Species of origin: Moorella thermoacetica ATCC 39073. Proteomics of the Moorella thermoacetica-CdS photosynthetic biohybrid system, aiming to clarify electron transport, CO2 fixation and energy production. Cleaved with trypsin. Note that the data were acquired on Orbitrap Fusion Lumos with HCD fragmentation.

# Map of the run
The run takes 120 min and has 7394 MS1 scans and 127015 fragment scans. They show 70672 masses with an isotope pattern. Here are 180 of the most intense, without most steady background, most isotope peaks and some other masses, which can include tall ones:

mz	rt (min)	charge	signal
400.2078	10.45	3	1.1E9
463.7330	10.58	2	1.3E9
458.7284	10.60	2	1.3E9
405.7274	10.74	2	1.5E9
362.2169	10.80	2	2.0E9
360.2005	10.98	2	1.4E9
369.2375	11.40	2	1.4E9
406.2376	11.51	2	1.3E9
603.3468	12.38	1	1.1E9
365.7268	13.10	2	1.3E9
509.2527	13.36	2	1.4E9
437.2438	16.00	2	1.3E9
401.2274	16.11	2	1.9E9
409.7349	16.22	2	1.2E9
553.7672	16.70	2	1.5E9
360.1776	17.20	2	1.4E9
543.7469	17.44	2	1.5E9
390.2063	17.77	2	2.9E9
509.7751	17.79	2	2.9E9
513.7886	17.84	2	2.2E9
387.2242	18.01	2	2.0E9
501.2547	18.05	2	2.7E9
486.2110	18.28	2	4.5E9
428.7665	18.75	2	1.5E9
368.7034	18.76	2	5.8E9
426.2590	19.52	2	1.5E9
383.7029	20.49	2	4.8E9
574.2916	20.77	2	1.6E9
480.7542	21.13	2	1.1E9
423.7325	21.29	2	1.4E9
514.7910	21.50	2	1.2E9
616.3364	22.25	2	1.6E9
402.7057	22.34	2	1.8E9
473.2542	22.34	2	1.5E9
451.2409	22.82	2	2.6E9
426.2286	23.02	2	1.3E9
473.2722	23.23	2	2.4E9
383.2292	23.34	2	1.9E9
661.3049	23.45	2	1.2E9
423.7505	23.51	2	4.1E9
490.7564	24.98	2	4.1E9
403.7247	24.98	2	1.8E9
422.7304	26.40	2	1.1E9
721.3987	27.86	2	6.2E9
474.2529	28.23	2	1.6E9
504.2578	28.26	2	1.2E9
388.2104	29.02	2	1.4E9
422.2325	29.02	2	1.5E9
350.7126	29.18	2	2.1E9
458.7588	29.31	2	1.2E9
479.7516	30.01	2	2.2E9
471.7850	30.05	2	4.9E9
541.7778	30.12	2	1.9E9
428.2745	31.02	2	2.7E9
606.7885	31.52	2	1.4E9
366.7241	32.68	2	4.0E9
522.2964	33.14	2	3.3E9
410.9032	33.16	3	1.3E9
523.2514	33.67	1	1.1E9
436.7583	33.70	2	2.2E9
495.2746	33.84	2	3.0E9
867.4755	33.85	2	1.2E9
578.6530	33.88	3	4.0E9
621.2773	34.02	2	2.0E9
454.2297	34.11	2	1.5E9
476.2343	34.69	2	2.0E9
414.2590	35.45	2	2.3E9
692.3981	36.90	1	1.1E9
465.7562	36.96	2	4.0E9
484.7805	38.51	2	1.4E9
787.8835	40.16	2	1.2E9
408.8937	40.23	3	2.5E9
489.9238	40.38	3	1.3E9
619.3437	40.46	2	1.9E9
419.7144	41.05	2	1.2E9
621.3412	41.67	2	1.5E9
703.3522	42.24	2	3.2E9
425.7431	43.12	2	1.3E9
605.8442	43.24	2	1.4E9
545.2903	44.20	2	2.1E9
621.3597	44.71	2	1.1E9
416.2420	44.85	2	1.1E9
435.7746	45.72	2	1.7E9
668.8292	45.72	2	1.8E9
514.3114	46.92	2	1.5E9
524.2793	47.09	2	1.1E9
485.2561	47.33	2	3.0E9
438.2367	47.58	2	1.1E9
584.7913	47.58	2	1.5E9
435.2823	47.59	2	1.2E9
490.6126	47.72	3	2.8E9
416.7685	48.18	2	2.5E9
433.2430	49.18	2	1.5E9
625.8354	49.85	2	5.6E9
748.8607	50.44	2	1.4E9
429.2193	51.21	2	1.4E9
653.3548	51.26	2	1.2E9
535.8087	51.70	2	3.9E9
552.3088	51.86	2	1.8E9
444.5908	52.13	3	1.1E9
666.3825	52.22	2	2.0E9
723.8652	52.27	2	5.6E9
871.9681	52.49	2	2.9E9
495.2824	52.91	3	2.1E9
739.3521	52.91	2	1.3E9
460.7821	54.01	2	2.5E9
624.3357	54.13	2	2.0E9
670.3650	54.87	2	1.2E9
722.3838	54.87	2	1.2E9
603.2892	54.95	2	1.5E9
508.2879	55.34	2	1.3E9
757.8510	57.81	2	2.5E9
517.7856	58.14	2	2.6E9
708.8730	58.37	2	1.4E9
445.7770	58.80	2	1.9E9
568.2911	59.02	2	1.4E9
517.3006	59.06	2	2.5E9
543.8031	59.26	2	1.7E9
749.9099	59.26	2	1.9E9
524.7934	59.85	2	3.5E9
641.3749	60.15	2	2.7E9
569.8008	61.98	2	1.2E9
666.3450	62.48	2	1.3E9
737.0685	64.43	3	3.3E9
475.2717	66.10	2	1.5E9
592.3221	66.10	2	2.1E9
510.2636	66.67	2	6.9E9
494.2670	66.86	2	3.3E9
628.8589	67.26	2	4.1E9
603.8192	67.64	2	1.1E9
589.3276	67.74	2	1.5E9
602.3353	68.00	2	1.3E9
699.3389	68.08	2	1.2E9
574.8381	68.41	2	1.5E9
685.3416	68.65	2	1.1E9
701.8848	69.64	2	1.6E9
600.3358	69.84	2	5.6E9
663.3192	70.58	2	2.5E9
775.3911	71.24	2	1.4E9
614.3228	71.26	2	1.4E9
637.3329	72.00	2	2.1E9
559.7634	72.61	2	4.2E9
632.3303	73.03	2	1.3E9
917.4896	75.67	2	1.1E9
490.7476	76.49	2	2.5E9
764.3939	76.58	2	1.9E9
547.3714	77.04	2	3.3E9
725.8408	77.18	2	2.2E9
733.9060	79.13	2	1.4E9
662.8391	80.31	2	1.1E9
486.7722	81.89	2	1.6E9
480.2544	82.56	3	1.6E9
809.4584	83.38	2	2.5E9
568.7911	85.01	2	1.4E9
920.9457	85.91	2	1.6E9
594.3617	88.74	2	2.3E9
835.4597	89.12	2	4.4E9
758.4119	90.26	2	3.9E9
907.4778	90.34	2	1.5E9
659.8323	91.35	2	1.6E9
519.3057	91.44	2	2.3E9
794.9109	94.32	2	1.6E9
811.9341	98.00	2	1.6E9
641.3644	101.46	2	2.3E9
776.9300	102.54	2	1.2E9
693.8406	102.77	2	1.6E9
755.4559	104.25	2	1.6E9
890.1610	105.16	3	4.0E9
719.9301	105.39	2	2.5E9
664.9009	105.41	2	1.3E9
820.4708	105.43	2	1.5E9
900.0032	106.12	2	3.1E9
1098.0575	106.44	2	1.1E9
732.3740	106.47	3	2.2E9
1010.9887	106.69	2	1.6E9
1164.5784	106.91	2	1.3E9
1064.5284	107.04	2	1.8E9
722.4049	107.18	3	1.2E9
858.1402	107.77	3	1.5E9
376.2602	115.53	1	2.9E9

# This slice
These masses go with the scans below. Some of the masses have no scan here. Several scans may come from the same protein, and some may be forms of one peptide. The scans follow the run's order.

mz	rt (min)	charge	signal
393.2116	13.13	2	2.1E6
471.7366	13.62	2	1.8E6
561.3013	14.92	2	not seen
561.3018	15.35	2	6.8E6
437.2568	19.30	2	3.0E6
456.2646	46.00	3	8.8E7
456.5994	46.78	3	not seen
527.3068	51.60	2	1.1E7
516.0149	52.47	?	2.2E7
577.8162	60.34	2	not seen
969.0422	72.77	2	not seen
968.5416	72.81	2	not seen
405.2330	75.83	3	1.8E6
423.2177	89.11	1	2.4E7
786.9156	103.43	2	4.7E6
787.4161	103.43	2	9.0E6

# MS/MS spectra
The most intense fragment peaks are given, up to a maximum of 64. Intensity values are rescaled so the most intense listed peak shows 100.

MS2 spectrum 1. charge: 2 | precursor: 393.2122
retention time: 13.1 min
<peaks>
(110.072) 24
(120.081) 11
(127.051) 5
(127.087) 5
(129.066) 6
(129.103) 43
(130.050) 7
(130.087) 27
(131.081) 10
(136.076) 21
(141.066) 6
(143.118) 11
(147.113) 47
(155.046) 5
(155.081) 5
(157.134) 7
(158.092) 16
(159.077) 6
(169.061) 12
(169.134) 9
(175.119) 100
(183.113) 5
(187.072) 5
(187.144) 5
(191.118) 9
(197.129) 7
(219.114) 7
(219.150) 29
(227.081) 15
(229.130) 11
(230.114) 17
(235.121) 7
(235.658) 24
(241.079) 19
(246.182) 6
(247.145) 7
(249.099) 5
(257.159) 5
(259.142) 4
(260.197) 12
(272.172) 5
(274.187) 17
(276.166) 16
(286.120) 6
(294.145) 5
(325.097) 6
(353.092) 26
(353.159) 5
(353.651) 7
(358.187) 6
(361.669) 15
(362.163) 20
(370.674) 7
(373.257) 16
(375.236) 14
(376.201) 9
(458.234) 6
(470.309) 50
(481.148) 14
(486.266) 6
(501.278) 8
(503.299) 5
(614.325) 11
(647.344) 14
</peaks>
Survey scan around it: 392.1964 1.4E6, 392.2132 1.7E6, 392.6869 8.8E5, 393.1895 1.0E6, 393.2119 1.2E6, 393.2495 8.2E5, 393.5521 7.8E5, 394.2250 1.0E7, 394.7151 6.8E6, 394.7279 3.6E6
Fragment ions:
y1	175.119
y2	274.187
y3	373.257
y4	470.309
y4++	235.658
b2	187.072
y1-NH3	158.092
y2-NH3	257.159
b2-H2O	169.061
a2	159.077
Match: EGEPVVR, 99%
Protein: RND related barrel-sandwich hybrid domain-containing protein (Moth_0857, Q2RK65)

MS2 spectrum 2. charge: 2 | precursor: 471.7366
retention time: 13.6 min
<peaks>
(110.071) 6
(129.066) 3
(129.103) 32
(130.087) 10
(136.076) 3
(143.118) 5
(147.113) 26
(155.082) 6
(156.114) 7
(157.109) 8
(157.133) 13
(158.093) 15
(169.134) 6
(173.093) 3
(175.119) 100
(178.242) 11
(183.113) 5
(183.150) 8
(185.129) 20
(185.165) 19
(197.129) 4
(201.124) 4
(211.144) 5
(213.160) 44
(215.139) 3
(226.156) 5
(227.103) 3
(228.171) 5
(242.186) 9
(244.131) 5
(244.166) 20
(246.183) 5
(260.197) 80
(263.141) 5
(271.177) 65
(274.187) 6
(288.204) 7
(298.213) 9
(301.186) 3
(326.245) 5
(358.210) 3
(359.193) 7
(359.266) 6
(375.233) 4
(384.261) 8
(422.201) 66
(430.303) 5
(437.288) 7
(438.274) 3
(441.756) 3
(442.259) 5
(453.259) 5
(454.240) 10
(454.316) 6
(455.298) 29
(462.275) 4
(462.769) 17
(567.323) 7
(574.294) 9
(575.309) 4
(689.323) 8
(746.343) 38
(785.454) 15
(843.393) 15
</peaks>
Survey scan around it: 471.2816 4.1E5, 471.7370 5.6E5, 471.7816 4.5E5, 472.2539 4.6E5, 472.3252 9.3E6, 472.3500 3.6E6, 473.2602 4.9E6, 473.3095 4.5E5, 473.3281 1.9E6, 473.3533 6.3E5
Fragment ions:
y1	175.119
y2	274.187
y5	574.294
y6	689.323
y7	746.343
y8	843.393
y8++	422.201
b2	197.129
y1-H2O	157.109
y1-NH3	158.093
a2	169.134
a3	226.156
Match: VPGDNGEVR, 99%
Protein: RND related barrel-sandwich hybrid domain-containing protein (Moth_0857, Q2RK65)

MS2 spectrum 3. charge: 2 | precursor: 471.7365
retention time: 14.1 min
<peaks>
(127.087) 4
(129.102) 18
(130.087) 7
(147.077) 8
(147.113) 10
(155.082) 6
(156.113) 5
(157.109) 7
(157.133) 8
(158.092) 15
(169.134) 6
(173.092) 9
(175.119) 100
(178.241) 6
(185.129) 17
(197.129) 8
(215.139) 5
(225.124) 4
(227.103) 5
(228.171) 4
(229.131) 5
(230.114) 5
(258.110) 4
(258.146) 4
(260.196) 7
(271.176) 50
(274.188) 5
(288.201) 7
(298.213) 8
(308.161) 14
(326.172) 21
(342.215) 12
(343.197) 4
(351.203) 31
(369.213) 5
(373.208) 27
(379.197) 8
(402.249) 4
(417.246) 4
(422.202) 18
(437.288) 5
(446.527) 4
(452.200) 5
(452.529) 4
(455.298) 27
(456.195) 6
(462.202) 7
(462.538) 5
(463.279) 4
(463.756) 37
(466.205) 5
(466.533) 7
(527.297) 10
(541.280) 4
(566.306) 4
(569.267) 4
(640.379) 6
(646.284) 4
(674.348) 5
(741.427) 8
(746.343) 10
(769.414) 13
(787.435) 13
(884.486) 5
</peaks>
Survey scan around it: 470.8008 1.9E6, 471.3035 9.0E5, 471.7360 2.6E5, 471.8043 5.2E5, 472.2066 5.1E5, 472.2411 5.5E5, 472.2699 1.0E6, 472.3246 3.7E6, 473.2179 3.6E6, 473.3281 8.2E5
The same precursor as scan 2. Recurring here: scan 2's b2, y1, y2, y7 and y8++.
Fragment ions:
y1	175.119
y2	274.188
y7	746.343
y8++	422.202
b2	197.129
y1-H2O	157.109
y1-NH3	158.092
a2	169.134
Match: VPGDNGEVR, 95%
Protein: RND related barrel-sandwich hybrid domain-containing protein (Moth_0857, Q2RK65)

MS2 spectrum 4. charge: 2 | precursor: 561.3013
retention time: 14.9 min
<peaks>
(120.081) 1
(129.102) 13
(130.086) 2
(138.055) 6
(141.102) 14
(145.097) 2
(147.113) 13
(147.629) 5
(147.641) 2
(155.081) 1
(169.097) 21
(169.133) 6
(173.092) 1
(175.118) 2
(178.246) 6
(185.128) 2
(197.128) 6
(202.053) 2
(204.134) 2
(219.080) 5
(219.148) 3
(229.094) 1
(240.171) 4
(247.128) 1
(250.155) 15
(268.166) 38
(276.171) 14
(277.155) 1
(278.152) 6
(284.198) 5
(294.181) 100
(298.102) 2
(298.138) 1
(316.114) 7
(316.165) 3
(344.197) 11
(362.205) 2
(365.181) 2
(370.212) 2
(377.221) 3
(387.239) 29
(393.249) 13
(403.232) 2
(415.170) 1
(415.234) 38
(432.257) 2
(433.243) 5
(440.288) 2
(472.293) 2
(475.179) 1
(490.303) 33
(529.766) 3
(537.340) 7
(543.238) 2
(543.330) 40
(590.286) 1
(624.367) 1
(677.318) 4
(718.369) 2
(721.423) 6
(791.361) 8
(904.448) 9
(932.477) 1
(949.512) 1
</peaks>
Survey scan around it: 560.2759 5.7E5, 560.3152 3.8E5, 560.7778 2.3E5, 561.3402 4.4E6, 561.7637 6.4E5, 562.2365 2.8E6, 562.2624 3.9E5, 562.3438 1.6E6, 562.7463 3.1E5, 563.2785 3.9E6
Fragment ions:
y1	147.113
y4	440.288
y5	537.340
y6	624.367
y7	721.423
y9	949.512
b2	173.092
y1-H2O	129.102
y1-NH3	130.086
y9-NH3	932.477
b2-H2O	155.081
a2	145.097
Match: TANNPSPPPVK, 90%
Protein: RND related barrel-sandwich hybrid domain-containing protein (Moth_0857, Q2RK65)
Apparently also in the isolation window: AM(+15.99)INSTNAER (2+, m/z 561.77): y1 175.118, b2 219.080, y5 590.286, y6 677.318, y7 791.361, y8 904.448

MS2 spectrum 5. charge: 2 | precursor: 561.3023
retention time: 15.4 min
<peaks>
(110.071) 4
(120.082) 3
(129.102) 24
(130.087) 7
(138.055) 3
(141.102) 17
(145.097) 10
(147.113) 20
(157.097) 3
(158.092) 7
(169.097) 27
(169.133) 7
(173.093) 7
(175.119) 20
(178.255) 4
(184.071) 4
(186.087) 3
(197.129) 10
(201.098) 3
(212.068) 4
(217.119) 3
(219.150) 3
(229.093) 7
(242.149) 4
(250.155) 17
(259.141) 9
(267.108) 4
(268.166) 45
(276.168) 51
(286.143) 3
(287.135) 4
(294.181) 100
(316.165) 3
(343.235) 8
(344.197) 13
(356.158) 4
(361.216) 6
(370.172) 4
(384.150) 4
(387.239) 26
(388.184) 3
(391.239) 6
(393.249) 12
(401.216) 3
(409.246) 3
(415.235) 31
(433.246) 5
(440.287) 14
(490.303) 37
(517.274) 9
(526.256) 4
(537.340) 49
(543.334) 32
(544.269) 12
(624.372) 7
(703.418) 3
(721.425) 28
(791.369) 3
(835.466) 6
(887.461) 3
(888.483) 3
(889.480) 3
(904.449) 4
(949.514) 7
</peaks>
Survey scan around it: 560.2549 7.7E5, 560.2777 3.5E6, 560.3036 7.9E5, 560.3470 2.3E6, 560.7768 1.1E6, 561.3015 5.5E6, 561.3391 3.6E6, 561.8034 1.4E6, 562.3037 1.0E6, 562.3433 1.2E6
Same precursor as scan 4 and at about the same time. Shared peaks include that scan's b2, y1, y4, y5, y6, y7 and y9.
Fragment ions:
y1	147.113
y3	343.235
y4	440.287
y5	537.340
y6	624.372
y7	721.425
y7++	361.216
y8	835.466
y9	949.514
b2	173.093
b3	287.135
y1-H2O	129.102
y1-NH3	130.087
y7-H2O	703.418
b4-NH3	384.150
a2	145.097
a3	259.141
PPV internal	294.181
Match: TANNPSPPPVK, 99%
Protein: RND related barrel-sandwich hybrid domain-containing protein (Moth_0857, Q2RK65)

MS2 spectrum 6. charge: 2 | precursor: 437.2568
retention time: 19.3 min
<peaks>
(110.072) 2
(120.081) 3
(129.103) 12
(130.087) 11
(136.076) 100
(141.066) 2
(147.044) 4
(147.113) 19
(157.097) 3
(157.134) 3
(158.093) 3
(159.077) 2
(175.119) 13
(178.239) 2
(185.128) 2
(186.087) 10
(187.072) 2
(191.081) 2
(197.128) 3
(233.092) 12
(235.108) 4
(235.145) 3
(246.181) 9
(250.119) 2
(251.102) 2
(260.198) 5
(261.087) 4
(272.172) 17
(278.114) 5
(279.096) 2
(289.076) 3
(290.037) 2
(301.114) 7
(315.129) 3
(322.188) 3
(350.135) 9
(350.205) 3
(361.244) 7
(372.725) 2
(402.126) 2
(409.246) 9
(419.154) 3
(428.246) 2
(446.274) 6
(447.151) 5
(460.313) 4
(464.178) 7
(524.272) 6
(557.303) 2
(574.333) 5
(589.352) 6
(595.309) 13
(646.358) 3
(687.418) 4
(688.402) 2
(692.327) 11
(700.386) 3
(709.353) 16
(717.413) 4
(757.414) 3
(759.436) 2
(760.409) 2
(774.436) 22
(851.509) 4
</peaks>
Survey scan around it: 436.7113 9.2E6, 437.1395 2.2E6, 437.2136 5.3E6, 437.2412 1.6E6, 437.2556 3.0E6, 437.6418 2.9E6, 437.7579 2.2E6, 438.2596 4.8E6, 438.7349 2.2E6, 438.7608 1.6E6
Fragment ions:
y1	147.113
y2	260.198
y3	361.244
y4	460.313
y5	589.352
y6	717.413
y7	774.436
b2	157.097
y1-NH3	130.087
y6-NH3	700.386
y6-H2O++	350.205
y7-NH3	757.414
a2	129.103
GQE internal	315.129
Match: VGQEVTLK, 99%
Protein: RND related barrel-sandwich hybrid domain-containing protein (Moth_0857, Q2RK65)
Apparently also in the isolation window: YNADYVK (2+, m/z 436.71): y2 246.181, b2 278.114, y3 409.246, b4 464.178, y4 524.272, y5 595.309, y6 709.353

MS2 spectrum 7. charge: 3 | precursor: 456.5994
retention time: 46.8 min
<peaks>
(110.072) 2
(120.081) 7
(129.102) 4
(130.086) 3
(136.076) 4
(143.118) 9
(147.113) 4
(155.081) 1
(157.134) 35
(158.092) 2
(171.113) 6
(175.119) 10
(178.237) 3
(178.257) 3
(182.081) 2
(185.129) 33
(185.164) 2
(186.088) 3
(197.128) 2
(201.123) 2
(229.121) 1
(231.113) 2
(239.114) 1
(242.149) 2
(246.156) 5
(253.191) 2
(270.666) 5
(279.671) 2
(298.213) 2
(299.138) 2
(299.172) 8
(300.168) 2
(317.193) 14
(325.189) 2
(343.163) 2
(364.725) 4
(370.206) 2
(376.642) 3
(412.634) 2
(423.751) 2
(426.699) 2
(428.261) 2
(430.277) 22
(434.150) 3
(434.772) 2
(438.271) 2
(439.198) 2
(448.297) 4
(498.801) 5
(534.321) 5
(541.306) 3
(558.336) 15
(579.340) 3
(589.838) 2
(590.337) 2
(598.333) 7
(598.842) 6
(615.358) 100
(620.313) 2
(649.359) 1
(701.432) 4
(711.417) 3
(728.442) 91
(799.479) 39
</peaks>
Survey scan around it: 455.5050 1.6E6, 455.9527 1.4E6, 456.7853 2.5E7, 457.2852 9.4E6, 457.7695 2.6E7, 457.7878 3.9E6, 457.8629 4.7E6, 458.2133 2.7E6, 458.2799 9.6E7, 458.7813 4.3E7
Fragment ions:
y1	175.119
y7++	434.772
y9++	498.801
y10++	534.321
y11++	598.842
b2	171.113
y1-NH3	158.092
y11-H2O++	589.838
a2	143.118
y11-H2O++ iso1	590.337
Match: GLEAGAEVVLRPR picked at isotope +1, 70%; alternatively something unlisted, 30%
Protein: RND related barrel-sandwich hybrid domain-containing protein (Moth_0857, Q2RK65), if the peptide is right

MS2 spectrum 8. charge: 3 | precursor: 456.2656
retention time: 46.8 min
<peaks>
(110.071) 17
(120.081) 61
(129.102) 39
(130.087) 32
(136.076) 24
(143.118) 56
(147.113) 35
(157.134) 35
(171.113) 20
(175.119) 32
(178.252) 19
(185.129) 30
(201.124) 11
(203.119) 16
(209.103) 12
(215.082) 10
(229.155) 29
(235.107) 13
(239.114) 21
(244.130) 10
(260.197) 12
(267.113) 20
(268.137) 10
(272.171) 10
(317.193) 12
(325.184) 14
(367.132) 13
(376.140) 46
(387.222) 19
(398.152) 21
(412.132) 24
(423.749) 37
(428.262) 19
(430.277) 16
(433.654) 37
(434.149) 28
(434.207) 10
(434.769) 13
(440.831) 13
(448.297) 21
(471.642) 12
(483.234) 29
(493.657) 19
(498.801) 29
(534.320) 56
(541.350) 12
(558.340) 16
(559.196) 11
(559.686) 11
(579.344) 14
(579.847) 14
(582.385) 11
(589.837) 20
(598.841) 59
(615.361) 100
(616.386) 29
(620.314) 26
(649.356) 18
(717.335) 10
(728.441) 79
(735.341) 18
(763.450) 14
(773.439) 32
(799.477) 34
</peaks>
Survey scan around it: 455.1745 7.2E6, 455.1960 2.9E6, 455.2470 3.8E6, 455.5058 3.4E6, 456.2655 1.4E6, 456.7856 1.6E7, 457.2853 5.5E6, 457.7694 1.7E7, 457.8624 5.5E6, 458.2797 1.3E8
Fragment ions:
y1	175.119
y2	272.171
y7++	434.769
y9++	498.801
y10++	534.320
y11++	598.841
b2	171.113
y11-H2O++	589.837
a2	143.118
Match: GLEAGAEVVLRPR, 99%
Protein: RND related barrel-sandwich hybrid domain-containing protein (Moth_0857, Q2RK65)
Apparently also in the isolation window: LALGQLAAR (2+, m/z 456.79): b2 185.129, y3 317.193, y4 430.277, y5 558.340, y6 615.361, y7 728.441, y8 799.477

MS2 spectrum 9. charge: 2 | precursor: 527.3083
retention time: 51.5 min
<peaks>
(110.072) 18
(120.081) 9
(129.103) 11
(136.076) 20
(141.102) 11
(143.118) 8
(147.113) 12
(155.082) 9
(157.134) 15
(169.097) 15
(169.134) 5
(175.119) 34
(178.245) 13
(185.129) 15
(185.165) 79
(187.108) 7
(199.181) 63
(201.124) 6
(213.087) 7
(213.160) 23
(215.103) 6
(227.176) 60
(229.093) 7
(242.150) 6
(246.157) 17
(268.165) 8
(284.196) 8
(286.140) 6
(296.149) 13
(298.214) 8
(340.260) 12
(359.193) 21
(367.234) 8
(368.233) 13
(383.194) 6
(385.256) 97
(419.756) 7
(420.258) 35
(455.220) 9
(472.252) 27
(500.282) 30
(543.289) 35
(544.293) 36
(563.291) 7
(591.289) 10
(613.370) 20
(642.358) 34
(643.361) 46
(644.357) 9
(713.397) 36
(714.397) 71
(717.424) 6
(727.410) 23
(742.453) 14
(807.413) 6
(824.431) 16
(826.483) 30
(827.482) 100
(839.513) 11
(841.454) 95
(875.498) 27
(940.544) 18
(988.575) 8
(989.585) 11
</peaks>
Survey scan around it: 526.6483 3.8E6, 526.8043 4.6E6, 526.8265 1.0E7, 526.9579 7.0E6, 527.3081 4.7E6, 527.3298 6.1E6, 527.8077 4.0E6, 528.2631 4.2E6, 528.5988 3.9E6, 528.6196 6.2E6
Fragment ions:
y1	175.119
y3	385.256
y4	500.282
y5	613.370
y6	727.410
y7	841.454
b2	213.160
y3-NH3	368.233
y7-NH3	824.431
a2	185.165
Match: LVNNLDPLR, 99%
Protein: RND related barrel-sandwich hybrid domain-containing protein (Moth_0857, Q2RK65)
Apparently also in the isolation window: ILLAVAPEAR (2+, m/z 526.83): b2 227.176, y2 246.157, b3 340.260, y4 472.252, y5 543.289, y6 642.358, y7 713.397, y8 826.483

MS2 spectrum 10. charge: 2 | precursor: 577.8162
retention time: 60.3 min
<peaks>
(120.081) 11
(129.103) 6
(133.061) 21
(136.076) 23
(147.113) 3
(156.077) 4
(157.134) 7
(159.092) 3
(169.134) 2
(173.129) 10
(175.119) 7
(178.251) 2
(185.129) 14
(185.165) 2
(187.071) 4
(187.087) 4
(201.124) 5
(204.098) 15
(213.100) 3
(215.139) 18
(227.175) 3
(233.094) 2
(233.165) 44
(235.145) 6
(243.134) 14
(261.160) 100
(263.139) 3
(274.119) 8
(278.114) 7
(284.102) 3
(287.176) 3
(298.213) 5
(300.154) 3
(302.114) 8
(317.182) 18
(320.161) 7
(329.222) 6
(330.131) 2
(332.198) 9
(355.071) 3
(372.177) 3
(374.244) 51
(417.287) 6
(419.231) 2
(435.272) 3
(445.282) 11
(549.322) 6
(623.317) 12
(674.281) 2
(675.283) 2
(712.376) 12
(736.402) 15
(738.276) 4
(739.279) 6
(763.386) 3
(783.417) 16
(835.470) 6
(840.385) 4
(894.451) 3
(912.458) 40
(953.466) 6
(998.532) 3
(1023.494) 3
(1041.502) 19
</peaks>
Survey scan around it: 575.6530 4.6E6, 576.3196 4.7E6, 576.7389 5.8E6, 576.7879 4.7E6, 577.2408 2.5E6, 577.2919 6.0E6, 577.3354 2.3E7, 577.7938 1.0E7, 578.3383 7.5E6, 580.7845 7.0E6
Fragment ions:
y1	147.113
y6	623.317
y7	736.402
y8	835.470
y9	998.532
b3	320.161
b4	419.231
a2	129.103
imm. F	120.081
imm. Y	136.076
Match: GVYVLGANSFK, 90%
Protein: RND related barrel-sandwich hybrid domain-containing protein (Moth_0857, Q2RK65)
Apparently also in the isolation window: IEEAYNFIR (2+, m/z 577.79): y1 175.119, b2 243.134, b3 372.177, y3 435.272, y5 712.376, y6 783.417, y7 912.458, y8 1041.502

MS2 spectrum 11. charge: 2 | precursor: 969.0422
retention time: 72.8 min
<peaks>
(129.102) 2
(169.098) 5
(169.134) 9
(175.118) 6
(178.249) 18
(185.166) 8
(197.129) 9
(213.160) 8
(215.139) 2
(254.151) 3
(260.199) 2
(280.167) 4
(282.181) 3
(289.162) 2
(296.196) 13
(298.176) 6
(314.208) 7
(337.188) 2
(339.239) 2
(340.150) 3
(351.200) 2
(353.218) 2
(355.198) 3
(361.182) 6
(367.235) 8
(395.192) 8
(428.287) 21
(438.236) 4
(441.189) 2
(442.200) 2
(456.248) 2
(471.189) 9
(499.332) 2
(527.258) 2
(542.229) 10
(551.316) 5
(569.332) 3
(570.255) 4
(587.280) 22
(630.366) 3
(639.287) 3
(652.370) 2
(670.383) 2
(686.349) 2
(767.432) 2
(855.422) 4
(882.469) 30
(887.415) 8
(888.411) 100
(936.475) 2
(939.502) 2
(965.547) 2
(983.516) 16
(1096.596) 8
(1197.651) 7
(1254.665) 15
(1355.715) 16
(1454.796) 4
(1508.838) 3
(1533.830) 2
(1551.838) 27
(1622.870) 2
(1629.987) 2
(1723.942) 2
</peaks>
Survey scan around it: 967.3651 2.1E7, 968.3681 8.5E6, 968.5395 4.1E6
Fragment ions:
y1	175.118
y3	361.182
y5	587.280
y6	686.349
y8	882.469
y9	983.516
y10	1096.596
y11	1197.651
y12	1254.665
y13	1355.715
y14	1454.796
y15	1551.838
y16	1622.870
y17	1723.942
b2	213.160
b3	314.208
y5-NH3	570.255
y15-H2O	1533.830
b3-H2O	296.196
b4-H2O	367.235
a2	185.166
AP internal	169.098
PV-CO internal	169.134
PV internal	197.129
LT internal	215.139
PVT-H2O internal	280.167
PVT internal	298.176
PVTG internal	355.198
PVTGT internal	456.248
PVTGTL internal	569.332
Match: VLTAPVTGTLTPVVPEGER picked at isotope +1, 99%
Protein: RND related barrel-sandwich hybrid domain-containing protein (Moth_0857, Q2RK65)

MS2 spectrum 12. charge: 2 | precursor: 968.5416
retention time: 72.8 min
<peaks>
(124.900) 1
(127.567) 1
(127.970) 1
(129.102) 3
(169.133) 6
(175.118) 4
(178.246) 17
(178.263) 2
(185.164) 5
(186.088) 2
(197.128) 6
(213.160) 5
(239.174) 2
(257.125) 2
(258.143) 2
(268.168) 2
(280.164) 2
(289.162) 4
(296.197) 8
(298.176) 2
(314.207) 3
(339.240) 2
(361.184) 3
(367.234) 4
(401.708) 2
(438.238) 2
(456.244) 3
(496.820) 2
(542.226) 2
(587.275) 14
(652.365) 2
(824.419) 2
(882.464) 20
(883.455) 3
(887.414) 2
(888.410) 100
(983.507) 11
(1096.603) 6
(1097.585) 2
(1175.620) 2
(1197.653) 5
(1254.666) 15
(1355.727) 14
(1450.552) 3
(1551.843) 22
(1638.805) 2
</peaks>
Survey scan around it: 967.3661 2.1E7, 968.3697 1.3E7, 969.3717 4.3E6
Fragment ions:
y1	175.118
y3	361.184
y5	587.275
y8	882.464
y9	983.507
y10	1096.603
y11	1197.653
y12	1254.666
y13	1355.727
y15	1551.843
b2	213.160
b3	314.207
b3-H2O	296.197
b4-H2O	367.234
a2	185.164
PV-CO internal	169.133
PV internal	197.128
VTG internal	258.143
APV internal	268.168
PVT-H2O internal	280.164
PVT internal	298.176
PVTGT internal	456.244
Match: VLTAPVTGTLTPVVPEGER, 99%
Protein: RND related barrel-sandwich hybrid domain-containing protein (Moth_0857, Q2RK65)

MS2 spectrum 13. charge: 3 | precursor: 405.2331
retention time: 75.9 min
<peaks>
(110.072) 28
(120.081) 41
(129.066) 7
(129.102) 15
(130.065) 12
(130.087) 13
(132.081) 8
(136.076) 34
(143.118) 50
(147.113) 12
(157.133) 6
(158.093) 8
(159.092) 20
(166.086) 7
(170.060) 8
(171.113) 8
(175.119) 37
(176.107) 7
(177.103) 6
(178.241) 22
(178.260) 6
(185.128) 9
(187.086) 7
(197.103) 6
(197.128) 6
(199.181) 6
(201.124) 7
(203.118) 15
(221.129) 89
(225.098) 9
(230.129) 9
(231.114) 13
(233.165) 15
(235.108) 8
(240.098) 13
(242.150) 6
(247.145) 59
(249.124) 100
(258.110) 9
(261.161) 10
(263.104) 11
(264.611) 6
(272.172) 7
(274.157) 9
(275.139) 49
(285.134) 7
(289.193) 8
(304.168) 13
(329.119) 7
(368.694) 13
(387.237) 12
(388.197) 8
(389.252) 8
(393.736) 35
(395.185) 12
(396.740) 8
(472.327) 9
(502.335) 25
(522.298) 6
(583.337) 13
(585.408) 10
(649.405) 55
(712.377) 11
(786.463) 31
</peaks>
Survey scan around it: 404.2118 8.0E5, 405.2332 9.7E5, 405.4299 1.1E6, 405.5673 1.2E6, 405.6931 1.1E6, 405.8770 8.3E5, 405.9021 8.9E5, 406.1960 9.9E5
Fragment ions:
y1	175.119
y3	389.252
y4	502.335
y5	649.405
y6	786.463
y6++	393.736
y8++	522.298
b2	171.113
b3	242.150
y1-NH3	158.093
a2	143.118
AWH internal	395.185
imm. H	110.072
imm. F	120.081
imm. W	159.092
Match: AVAWHFLLTR, 99%
Protein: RND related barrel-sandwich hybrid domain-containing protein (Moth_0857, Q2RK65)

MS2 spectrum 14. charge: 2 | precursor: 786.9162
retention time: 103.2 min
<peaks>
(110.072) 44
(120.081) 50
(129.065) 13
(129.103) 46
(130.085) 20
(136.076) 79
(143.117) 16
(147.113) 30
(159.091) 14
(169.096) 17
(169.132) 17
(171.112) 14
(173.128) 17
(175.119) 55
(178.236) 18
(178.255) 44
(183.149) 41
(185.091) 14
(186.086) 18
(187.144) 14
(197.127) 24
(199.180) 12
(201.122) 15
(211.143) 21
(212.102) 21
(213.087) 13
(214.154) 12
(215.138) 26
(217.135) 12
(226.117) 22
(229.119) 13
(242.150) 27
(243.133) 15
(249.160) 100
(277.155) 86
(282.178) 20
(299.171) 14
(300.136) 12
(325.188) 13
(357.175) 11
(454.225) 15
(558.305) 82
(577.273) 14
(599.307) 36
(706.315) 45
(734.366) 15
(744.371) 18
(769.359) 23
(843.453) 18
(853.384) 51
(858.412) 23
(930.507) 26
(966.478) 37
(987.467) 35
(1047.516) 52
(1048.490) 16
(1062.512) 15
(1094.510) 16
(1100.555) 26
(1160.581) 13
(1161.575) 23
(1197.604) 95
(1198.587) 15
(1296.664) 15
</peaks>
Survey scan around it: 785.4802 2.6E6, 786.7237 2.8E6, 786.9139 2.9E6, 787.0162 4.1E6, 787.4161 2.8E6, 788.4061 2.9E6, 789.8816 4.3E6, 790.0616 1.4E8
Fragment ions:
y1	147.113
y5	558.305
y6	744.371
y7	858.412
y8	987.467
y9	1100.555
y10	1197.604
y10++	599.307
y11	1296.664
b2	277.155
y1-H2O	129.103
y1-NH3	130.085
a2	249.160
PAG internal	226.117
LEN internal	357.175
imm. Y	136.076
imm. W	159.091
Match: LYVPLENWPAGWK, 99%
Protein: RND related barrel-sandwich hybrid domain-containing protein (Moth_0857, Q2RK65)

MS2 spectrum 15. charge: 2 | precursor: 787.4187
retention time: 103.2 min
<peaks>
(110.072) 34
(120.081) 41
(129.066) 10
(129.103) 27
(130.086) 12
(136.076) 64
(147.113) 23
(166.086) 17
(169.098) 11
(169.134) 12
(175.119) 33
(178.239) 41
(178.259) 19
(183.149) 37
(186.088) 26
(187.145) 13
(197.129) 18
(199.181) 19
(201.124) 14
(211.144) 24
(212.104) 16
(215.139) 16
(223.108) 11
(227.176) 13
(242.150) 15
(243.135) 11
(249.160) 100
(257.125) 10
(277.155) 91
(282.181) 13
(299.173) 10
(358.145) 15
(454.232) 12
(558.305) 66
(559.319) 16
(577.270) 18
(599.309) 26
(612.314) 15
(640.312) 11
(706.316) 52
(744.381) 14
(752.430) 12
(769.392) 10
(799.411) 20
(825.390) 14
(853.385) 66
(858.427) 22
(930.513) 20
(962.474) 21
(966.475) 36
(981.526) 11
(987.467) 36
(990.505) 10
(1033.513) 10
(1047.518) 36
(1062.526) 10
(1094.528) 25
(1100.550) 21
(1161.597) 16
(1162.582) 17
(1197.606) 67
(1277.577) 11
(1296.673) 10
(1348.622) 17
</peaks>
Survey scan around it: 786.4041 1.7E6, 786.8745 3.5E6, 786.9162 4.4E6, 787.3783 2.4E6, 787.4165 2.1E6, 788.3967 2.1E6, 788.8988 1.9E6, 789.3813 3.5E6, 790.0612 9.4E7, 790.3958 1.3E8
Fragment ions:
y1	147.113
y5	558.305
y6	744.381
y7	858.427
y8	987.467
y9	1100.550
y10	1197.606
y10++	599.309
y11	1296.673
b2	277.155
y1-H2O	129.103
y1-NH3	130.086
a2	249.160
PLEN internal	454.232
PLENW internal	640.312
imm. Y	136.076
Match: LYVPLENWPAGWK picked at isotope +1, 99%
Protein: RND related barrel-sandwich hybrid domain-containing protein (Moth_0857, Q2RK65)

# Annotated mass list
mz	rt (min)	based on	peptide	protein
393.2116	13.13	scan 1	EGEPVVR	RND related barrel-sandwich hybrid domain-containing protein (Q2RK65)
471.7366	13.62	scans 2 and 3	VPGDNGEVR	RND related barrel-sandwich hybrid domain-containing protein (Q2RK65)
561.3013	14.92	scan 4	TANNPSPPPVK	RND related barrel-sandwich hybrid domain-containing protein (Q2RK65)
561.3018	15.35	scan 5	TANNPSPPPVK	RND related barrel-sandwich hybrid domain-containing protein (Q2RK65)
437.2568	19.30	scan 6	VGQEVTLK	RND related barrel-sandwich hybrid domain-containing protein (Q2RK65)
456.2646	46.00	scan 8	GLEAGAEVVLRPR	RND related barrel-sandwich hybrid domain-containing protein (Q2RK65)
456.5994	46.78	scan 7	GLEAGAEVVLRPR picked at isotope +1 (uncertain)	RND related barrel-sandwich hybrid domain-containing protein (Q2RK65), if the peptide is right
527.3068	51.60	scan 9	LVNNLDPLR	RND related barrel-sandwich hybrid domain-containing protein (Q2RK65)
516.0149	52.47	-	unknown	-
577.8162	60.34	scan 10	GVYVLGANSFK	RND related barrel-sandwich hybrid domain-containing protein (Q2RK65)
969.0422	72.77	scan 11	VLTAPVTGTLTPVVPEGER picked at isotope +1	RND related barrel-sandwich hybrid domain-containing protein (Q2RK65)
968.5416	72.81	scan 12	VLTAPVTGTLTPVVPEGER	RND related barrel-sandwich hybrid domain-containing protein (Q2RK65)
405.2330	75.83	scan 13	AVAWHFLLTR	RND related barrel-sandwich hybrid domain-containing protein (Q2RK65)
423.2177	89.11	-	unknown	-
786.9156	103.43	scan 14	LYVPLENWPAGWK	RND related barrel-sandwich hybrid domain-containing protein (Q2RK65)
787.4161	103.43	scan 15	LYVPLENWPAGWK picked at isotope +1	RND related barrel-sandwich hybrid domain-containing protein (Q2RK65)

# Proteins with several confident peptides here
- Scans 1, 2, 3, 4, 5, 6, 8, 9, 10, 11, 12, 13, 14 and 15: 10 peptides of RND related barrel-sandwich hybrid domain-containing protein (Moth_0857, Q2RK65). These scans cover residues 3-13, 49-58, 81-99, 171-216, 276-286 and 304-316 of its 323 residues. Scan 7 may belong here too.